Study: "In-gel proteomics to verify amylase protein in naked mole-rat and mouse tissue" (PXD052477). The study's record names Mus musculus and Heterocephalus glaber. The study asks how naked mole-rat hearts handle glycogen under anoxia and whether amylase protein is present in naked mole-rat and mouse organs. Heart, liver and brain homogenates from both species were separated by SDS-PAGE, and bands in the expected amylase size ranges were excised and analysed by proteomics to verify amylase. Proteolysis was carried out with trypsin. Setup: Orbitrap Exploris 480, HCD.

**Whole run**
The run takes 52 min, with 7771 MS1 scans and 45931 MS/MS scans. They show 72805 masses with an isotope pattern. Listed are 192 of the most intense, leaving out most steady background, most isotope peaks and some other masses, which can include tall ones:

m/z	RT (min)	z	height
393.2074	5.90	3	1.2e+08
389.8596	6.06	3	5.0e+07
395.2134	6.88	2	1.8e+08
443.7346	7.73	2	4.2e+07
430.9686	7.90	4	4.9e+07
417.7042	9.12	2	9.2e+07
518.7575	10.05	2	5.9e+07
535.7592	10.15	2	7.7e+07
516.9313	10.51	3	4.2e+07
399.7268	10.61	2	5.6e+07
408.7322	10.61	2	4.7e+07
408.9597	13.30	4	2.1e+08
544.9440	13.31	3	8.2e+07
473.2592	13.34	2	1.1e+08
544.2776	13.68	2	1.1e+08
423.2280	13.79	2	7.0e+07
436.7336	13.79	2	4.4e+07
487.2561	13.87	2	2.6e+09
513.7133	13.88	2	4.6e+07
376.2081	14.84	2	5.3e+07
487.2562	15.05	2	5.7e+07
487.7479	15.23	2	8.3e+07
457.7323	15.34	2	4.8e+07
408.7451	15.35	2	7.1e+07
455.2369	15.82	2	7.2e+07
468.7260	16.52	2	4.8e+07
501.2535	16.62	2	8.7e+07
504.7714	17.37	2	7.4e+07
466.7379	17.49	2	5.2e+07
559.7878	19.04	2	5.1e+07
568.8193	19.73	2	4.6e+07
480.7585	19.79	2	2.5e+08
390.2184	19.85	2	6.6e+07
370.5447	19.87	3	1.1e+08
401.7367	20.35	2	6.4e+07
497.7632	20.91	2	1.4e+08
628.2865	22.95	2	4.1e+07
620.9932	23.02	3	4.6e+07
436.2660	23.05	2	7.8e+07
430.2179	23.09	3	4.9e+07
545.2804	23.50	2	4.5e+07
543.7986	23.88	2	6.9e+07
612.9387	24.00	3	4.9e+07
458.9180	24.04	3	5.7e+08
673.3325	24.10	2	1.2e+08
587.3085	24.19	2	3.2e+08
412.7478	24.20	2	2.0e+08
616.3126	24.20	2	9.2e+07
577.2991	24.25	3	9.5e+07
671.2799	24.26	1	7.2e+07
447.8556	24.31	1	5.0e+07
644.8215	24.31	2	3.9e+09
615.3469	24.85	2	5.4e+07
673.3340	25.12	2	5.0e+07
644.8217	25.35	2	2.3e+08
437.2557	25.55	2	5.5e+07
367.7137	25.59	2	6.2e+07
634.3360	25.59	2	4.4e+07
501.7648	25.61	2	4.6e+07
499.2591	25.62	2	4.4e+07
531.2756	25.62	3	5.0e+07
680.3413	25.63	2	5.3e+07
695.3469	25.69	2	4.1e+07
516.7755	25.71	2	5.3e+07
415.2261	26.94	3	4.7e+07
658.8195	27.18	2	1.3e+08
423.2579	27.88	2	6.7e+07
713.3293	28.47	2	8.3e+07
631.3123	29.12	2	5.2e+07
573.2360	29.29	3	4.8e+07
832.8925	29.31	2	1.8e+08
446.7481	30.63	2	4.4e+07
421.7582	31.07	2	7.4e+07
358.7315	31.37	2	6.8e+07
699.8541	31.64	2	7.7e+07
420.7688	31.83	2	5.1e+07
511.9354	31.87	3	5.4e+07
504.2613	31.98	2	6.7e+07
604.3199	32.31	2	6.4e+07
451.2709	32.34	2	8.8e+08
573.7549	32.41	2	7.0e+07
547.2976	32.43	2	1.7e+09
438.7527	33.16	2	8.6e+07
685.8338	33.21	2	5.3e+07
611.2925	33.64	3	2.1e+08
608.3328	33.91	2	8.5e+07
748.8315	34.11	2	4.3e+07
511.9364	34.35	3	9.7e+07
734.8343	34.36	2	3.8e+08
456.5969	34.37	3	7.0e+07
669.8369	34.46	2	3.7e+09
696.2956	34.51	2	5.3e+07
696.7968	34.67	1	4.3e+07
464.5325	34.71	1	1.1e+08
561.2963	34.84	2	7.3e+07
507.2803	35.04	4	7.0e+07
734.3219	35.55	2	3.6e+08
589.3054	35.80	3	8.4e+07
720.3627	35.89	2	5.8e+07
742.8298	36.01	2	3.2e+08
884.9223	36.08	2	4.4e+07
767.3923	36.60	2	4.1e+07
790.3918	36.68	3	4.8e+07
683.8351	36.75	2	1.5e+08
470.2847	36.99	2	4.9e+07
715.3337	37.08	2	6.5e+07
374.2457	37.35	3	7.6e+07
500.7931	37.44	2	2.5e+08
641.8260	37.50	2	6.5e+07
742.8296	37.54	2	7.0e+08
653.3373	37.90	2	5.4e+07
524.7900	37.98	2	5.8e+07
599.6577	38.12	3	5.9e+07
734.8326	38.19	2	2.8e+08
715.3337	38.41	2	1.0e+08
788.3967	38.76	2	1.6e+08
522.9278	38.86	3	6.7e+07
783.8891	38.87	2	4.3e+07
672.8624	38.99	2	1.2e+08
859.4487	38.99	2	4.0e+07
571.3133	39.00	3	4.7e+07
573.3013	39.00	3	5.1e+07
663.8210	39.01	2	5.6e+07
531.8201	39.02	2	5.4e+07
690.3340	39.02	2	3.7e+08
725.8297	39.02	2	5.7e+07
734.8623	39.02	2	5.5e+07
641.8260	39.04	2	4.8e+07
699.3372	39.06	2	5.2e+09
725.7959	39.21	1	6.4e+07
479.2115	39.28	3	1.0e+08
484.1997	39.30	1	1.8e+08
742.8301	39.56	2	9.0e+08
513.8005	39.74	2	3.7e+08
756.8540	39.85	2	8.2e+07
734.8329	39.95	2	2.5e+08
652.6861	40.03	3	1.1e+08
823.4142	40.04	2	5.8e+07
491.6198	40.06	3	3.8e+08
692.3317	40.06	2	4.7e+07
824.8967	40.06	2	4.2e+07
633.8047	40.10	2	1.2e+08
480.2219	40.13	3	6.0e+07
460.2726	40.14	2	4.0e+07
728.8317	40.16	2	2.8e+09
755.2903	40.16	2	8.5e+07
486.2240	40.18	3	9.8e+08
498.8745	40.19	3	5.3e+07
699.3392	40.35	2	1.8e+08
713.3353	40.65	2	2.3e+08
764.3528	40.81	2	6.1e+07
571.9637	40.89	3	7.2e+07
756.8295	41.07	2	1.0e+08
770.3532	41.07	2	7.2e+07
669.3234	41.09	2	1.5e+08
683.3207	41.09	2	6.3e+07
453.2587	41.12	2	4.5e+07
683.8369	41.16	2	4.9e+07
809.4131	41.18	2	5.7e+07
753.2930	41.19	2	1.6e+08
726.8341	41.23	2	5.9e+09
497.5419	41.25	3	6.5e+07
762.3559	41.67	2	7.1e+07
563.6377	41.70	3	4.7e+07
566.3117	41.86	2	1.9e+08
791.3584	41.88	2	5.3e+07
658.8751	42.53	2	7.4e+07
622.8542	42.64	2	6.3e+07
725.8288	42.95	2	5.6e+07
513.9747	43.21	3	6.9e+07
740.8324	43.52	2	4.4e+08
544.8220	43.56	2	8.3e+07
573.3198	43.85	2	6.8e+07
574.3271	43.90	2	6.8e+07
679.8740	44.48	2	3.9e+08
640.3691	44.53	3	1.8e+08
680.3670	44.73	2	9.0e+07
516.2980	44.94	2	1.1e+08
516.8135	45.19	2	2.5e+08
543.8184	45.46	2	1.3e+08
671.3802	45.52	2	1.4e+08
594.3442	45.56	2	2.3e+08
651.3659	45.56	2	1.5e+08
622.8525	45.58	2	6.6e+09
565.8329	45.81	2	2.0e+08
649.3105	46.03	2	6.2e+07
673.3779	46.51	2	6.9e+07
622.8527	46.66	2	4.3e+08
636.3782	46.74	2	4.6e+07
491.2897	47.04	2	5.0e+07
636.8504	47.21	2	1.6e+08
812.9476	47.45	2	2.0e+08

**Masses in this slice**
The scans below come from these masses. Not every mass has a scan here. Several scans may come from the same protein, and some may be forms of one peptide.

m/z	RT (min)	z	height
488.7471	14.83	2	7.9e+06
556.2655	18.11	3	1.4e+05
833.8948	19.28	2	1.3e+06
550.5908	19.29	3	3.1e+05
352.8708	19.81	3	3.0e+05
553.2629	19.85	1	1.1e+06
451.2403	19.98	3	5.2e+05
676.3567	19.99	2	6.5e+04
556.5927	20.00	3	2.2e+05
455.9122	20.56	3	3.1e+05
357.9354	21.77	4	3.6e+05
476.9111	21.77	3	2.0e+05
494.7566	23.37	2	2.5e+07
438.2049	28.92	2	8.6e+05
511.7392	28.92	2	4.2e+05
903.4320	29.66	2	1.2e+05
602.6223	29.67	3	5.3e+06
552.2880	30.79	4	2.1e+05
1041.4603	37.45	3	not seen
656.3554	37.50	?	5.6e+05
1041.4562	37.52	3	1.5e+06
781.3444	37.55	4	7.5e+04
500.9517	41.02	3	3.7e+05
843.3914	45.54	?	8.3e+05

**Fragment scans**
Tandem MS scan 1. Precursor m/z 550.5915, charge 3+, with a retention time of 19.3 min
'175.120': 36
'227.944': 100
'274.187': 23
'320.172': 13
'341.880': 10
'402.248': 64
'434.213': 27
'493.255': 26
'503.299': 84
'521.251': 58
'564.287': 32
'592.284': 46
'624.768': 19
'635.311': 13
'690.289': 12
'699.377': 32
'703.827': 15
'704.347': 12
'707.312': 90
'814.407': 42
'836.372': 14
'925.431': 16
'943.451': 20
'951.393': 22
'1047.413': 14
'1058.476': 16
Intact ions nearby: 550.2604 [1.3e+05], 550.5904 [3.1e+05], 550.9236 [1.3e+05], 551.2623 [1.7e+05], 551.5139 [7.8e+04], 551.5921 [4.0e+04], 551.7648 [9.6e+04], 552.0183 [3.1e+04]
Likeliest peptide: RYNSADEDN(-nh3)VTQVR, medium
Peak annotations:
- 175.120: y1
- 274.187: y2
- 320.172: b2
- 402.248: y3
- 434.213: b3
- 493.255: a4
- 503.299: y4
- 521.251: b4
- 564.287: a5
- 592.284: b5
- 624.768: b11^2
- 690.289: b6-NH3
- 699.377: y6
- 707.312: b6
- 814.407: y7
- 925.431: y8-H2O
- 943.451: y8
- 951.393: b8
- 1058.476: y9

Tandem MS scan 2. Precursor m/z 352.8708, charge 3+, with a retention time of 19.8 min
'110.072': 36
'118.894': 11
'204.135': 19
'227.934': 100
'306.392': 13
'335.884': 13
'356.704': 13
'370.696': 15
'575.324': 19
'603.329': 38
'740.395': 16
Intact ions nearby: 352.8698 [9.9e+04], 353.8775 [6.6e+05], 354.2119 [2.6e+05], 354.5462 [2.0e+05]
Likeliest peptide: ARVFEHIGK, fairly high
Peak annotations:
- 110.072: H immonium
- 204.135: y2
- 370.696: b6^2
- 603.329: b5
- 740.395: b6

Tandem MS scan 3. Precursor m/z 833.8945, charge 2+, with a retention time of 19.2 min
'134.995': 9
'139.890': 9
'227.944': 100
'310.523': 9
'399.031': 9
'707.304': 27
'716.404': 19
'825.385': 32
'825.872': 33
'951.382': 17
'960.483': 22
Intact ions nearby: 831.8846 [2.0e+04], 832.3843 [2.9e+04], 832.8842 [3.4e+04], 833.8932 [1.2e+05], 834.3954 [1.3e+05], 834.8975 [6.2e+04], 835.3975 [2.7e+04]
Likeliest peptide: RYNSADEDNVTQVR, low
Peak annotations:
- 707.304: b6
- 716.404: y6
- 825.385: precursor-NH3^2
- 951.382: b8
- 960.483: y8

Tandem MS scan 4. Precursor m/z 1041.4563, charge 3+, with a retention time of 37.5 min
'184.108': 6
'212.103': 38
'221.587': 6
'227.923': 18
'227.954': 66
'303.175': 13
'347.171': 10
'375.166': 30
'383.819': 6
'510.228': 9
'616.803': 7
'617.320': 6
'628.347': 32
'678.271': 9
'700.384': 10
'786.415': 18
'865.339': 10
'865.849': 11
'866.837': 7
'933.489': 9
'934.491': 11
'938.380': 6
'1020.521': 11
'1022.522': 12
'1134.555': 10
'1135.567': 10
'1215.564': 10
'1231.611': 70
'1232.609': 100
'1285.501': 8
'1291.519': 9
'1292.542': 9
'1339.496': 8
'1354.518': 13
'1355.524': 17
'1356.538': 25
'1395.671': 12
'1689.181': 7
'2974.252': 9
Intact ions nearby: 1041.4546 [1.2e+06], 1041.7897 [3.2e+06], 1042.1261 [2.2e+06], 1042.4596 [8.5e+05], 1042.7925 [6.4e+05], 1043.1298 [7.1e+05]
Likeliest peptide: DGPM(ox)C(cam)VNHNQGGAPNYYPNSFSAPVEQR, fairly high
Peak annotations:
- 303.175: y2
- 375.166: int PNY
- 628.347: y5
- 786.415: y7
- 933.489: y8
- 1020.521: y9
- 1134.555: y10
- 1135.567: y10 isotope
- 1215.564: y22-NH3^2
- 1231.611: y11
- 1232.609: y11 isotope
- 1354.518: b13
- 1355.524: b13 isotope
- 1356.538: b13 2nd isotope

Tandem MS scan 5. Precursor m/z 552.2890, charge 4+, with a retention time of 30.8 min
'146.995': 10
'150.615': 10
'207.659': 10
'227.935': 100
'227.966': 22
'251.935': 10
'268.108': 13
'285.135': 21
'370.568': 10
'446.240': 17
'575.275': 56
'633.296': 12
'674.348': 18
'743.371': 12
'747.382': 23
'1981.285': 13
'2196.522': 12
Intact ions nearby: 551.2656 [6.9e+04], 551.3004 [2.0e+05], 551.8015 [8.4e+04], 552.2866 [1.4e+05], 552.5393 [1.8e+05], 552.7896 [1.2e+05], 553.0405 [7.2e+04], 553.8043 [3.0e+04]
Likeliest peptide: FHYKTDQGIKNLSVEEAAR, low
Peak annotations:
- 285.135: b2
- 446.240: y4
- 575.275: y5
- 674.348: y6
- 743.371: y7-H2O

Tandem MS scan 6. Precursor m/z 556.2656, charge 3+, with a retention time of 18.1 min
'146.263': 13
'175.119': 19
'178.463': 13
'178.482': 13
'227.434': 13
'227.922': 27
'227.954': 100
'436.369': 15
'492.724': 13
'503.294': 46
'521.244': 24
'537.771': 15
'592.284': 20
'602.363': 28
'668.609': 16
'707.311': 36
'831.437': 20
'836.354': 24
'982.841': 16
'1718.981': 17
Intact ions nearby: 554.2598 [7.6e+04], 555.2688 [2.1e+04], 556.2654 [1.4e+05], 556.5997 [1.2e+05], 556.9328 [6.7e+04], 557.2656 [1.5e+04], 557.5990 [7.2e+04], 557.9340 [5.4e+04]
Likeliest peptide: RYNSADEDNVTQVR, high
Peak annotations:
- 175.119: y1
- 503.294: y4
- 521.244: b4
- 592.284: b5
- 602.363: y5
- 707.311: b6
- 831.437: y7
- 836.354: b7

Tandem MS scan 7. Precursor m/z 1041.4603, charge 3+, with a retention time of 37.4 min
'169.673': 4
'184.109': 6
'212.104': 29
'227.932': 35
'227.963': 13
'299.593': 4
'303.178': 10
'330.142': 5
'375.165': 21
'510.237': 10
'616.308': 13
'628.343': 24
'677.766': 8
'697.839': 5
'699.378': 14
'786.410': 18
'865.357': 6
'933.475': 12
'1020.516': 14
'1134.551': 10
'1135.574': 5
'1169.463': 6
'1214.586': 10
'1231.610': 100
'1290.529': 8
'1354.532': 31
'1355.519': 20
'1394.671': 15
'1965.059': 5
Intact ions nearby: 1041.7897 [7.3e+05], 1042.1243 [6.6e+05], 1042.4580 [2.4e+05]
The same precursor as scan 4 and at about the same time. Recurring here: that scan's b13, y2, y5, y7, y8, y9, y10 and y11.
Likeliest peptide: DGPM(ox)C(cam)VNHNQGGAPNYYPNSFSAPVEQR, fairly high
Peak annotations:
- 184.109: int PN-CO
- 212.104: int PN
- 303.178: y2
- 375.165: int PNY
- 616.308: y11^2
- 628.343: y5
- 677.766: b13^2
- 697.839: y12^2
- 699.378: y6
- 786.410: y7
- 933.475: y8
- 1020.516: y9
- 1134.551: y10
- 1214.586: y11-NH3
- 1231.610: y11
- 1290.529: b13-CH4SO
- 1354.532: b13
- 1394.671: y12

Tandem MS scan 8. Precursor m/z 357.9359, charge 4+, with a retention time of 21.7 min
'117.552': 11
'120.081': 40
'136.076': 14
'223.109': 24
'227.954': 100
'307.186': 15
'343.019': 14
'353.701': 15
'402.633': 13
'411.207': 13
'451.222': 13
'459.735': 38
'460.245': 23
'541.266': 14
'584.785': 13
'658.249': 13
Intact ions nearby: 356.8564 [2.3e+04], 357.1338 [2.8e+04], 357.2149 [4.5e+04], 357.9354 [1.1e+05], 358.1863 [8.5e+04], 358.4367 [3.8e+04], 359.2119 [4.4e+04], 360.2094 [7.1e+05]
Likeliest peptide: LFSYPDTHRHR, high
Peak annotations:
- 120.081: F immonium
- 136.076: Y immonium
- 353.701: y5^2
- 411.207: y6^2
- 451.222: y7-NH3^2
- 459.735: y7^2
- 541.266: y8^2
- 584.785: y9^2

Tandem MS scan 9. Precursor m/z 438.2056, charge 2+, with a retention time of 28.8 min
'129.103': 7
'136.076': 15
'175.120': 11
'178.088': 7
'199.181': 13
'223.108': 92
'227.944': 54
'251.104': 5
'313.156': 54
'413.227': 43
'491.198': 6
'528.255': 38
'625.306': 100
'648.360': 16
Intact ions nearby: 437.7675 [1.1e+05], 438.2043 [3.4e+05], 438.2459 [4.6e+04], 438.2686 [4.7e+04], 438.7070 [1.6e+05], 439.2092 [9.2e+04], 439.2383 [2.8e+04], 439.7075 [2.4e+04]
Likeliest peptide: SYPDTHR, high
Peak annotations:
- 136.076: Y immonium
- 175.120: y1
- 223.108: a2
- 251.104: b2
- 313.156: y5^2
- 413.227: y3
- 528.255: y4
- 625.306: y5

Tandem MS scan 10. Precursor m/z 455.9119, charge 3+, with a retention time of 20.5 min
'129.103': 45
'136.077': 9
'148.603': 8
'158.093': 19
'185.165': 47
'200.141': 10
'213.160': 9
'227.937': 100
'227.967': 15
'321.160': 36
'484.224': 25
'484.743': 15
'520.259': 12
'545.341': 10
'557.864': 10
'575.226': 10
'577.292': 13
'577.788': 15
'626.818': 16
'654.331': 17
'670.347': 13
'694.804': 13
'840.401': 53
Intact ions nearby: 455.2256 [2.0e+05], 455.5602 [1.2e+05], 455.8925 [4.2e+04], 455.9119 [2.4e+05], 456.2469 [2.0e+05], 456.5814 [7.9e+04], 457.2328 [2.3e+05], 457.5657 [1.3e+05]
Likeliest peptide: LVNAKGEAVYC(pam)K, medium
Peak annotations:
- 129.103: y1-H2O
- 136.077: Y immonium
- 185.165: a2
- 200.141: int AK
- 213.160: b2
- 321.160: y2
- 484.224: y3
- 484.743: y8^2
- 520.259: y9^2
- 577.292: y10^2
- 577.788: y10^2 isotope
- 626.818: y11^2
- 654.331: y5
- 840.401: y7

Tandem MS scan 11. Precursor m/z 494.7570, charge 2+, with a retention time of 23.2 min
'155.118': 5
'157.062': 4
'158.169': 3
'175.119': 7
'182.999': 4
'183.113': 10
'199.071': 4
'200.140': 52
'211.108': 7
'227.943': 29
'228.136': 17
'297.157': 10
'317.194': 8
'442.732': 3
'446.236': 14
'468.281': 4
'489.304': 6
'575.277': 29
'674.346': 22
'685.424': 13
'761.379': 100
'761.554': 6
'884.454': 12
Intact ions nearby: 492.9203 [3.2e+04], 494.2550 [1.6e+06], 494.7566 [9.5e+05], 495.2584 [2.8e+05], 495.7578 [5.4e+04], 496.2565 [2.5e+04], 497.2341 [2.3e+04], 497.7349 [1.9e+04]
Likeliest peptide: NLSVEEAAR, high
Peak annotations:
- 175.119: y1
- 200.140: a2
- 211.108: b2-NH3
- 228.136: b2
- 297.157: b3-H2O
- 317.194: y3
- 446.236: y4
- 575.277: y5
- 674.346: y6
- 761.379: y7

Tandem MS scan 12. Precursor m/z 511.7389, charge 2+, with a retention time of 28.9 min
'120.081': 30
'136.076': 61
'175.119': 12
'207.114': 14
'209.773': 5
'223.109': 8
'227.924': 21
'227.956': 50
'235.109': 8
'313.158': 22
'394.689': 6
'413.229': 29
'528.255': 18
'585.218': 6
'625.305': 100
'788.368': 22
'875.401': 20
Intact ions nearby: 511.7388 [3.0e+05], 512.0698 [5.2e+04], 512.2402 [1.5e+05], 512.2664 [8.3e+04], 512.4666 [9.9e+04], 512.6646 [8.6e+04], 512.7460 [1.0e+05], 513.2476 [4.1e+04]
Against scan 9, the neutral mass is about 147.07 Da heavier. The two peak together, so the shorter may have broken off the longer in the ion source. Recurring here: that scan's y1, y3, y4, y5 and y5^2.
Likeliest peptide: FSYPDTHR, high
Peak annotations:
- 120.081: F immonium
- 136.076: Y immonium
- 175.119: y1
- 207.114: a2
- 235.109: b2
- 313.158: y5^2
- 394.689: y6^2
- 413.229: y3
- 528.255: y4
- 625.305: y5
- 788.368: y6
- 875.401: y7

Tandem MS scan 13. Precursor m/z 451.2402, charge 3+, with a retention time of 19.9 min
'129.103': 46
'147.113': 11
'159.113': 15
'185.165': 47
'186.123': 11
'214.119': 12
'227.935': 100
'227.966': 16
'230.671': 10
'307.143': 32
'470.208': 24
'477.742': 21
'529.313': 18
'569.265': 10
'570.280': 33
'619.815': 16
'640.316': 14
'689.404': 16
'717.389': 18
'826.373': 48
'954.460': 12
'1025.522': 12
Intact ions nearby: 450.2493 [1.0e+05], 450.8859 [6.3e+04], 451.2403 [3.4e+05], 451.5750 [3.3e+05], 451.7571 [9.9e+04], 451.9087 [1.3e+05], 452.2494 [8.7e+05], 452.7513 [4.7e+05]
Likeliest peptide: LVNAKGEAVYC(cam)K, high
Peak annotations:
- 129.103: y1-H2O
- 147.113: y1
- 185.165: a2
- 186.123: int KG
- 214.119: int VN
- 307.143: y2
- 470.208: y3
- 477.742: y8^2
- 569.265: y4
- 570.280: y10^2
- 619.815: y11^2
- 640.316: y5
- 826.373: y7
- 954.460: y8
- 1025.522: y9

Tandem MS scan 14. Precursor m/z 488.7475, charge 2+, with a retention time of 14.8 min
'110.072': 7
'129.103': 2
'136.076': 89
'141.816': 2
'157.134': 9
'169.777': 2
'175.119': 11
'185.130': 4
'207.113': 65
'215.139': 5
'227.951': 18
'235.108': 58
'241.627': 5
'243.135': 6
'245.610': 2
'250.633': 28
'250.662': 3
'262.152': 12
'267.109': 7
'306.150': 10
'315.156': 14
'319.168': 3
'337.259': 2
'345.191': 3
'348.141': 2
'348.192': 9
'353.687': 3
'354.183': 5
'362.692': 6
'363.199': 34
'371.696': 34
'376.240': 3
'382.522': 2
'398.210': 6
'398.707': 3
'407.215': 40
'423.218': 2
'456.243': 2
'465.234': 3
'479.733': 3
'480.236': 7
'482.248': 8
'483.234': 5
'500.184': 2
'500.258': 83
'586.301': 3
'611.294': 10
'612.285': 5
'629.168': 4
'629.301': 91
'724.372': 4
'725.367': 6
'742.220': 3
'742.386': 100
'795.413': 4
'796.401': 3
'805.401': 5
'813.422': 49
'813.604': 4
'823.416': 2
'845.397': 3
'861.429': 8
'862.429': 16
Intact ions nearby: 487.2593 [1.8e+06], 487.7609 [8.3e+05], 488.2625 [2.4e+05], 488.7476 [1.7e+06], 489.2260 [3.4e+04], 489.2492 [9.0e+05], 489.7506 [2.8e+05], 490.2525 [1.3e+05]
Likeliest peptide: YALEHTSR, high
Peak annotations:
- 110.072: H immonium
- 136.076: Y immonium
- 157.134: int AL-CO
- 175.119: y1
- 185.130: int AL
- 207.113: a2
- 215.139: int LE-CO
- 235.108: b2
- 241.627: y4-H2O^2
- 243.135: int LE
- 250.633: y4^2
- 262.152: y2
- 267.109: int EH
- 306.150: y5-H2O^2
- 315.156: y5^2
- 345.191: y3-H2O
- 348.192: b3
- 362.692: y6-H2O^2
- 363.199: y3
- 371.696: y6^2
- 398.210: y7-H2O^2
- 407.215: y7^2
- 480.236: precursor-NH3^2
- 482.248: y4-H2O
- 483.234: y4-NH3
- 500.258: y4
- 611.294: y5-H2O
- 629.301: y5
- 724.372: y6-H2O
- 742.386: y6
- 795.413: y7-H2O
- 796.401: y7-NH3
- 813.422: y7

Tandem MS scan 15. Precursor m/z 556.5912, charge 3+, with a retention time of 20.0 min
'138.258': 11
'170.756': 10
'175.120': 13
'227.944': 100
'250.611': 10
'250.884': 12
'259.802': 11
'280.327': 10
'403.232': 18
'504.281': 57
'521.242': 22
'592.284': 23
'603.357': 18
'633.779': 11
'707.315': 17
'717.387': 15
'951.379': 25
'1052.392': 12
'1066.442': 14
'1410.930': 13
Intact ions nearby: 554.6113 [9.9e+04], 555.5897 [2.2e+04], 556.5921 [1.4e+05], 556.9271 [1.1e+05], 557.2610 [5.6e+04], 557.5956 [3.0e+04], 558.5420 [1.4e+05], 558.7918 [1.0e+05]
Relative to scan 6, this peptide measures about 0.98 Da heavier. Recurring here: scan 6's b4, b5, b6 and y1. Moved by the same mass: scan 6's y4 to 504.281.
Likeliest peptide: RYNSADEDNVTQ(deam)VR, fairly high
Peak annotations:
- 175.120: y1
- 403.232: y3
- 504.281: y4
- 521.242: b4
- 592.284: b5
- 603.357: y5
- 707.315: b6
- 717.387: y6
- 951.379: b8

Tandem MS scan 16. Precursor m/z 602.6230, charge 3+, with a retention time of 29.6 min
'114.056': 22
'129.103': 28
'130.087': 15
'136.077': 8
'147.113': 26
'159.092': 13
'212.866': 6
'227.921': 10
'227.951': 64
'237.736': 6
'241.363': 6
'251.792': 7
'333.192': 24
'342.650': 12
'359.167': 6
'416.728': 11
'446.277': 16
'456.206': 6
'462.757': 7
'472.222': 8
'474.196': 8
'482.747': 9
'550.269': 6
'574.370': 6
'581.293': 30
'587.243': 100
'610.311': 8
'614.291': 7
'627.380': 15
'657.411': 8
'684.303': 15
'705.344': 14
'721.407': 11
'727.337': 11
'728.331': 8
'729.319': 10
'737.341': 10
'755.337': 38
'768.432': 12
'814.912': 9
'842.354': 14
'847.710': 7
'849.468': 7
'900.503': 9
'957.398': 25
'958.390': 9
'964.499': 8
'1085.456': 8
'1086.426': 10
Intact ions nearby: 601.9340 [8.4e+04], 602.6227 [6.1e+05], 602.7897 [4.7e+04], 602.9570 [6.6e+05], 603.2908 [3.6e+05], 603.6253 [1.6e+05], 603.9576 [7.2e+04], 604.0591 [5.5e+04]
Likeliest peptide: (ac)-ADSRDPASDQM(ox)KLWK, high
Peak annotations:
- 114.056: b1
- 129.103: y1-H2O
- 130.087: y1-NH3
- 147.113: y1
- 159.092: W immonium
- 333.192: y2
- 342.650: b6^2
- 359.167: int DSR
- 416.728: y6-NH3^2
- 446.277: y3
- 472.222: b4
- 474.196: int DSRD
- 482.747: y7^2
- 574.370: y4
- 581.293: precursor-CH4SO^3
- 587.243: b5
- 610.311: y10^2
- 657.411: y5-CH4SO
- 684.303: b6
- 721.407: y5
- 727.337: a7
- 728.331: b13-H2O^2
- 737.341: b13^2
- 755.337: b7
- 842.354: b8
- 849.468: y6
- 957.398: b9
- 964.499: y7
- 1085.456: b10

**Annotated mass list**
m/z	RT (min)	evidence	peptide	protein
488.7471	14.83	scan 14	YALEHTSR	CAT
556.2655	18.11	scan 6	RYNSADEDNVTQVR	CAT
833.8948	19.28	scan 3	RYNSADEDNVTQVR (uncertain)	CAT, if the peptide is right
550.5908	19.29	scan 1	RYNSADEDN(-nh3)VTQVR (uncertain)	CAT, if the peptide is right
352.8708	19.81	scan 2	ARVFEHIGK	CAT
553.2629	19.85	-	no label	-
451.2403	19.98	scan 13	LVNAKGEAVYC(cam)K	CAT
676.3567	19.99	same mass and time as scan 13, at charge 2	LVNAKGEAVYC(cam)K	CAT
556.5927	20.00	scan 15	RYNSADEDNVTQ(deam)VR	CAT
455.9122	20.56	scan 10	LVNAKGEAVYC(pam)K (uncertain)	CAT, if the peptide is right
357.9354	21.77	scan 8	LFSYPDTHRHR	CAT
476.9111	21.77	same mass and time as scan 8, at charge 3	LFSYPDTHRHR	CAT
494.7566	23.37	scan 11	NLSVEEAAR	CAT
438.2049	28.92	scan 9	SYPDTHR	CAT
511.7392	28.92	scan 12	FSYPDTHR	CAT
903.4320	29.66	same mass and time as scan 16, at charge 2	(ac)-ADSRDPASDQM(ox)KLWK	CAT
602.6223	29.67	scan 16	(ac)-ADSRDPASDQM(ox)KLWK	CAT
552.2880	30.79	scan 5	FHYKTDQGIKNLSVEEAAR (uncertain)	CAT, if the peptide is right
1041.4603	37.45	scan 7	DGPM(ox)C(cam)VNHNQGGAPNYYPNSFSAPVEQR	CAT
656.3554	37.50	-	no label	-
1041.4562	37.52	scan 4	DGPM(ox)C(cam)VNHNQGGAPNYYPNSFSAPVEQR	CAT
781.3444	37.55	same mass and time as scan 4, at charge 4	DGPM(ox)C(cam)VNHNQGGAPNYYPNSFSAPVEQR	CAT
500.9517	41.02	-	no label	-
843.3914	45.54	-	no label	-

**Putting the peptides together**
- Scans 2, 4, 6, 7, 8, 9, 11, 12, 13, 14, 15 and 16: 10 peptides of Catalase (CAT, A0A0P6IZ76, Heterocephalus glaber). These scans cover residues 2-16, 97-105, 222-233, 244-252, 355-365, 389-424 and 431-444 of its 527 residues. Scans 1, 3, 5 and 10 may belong here too.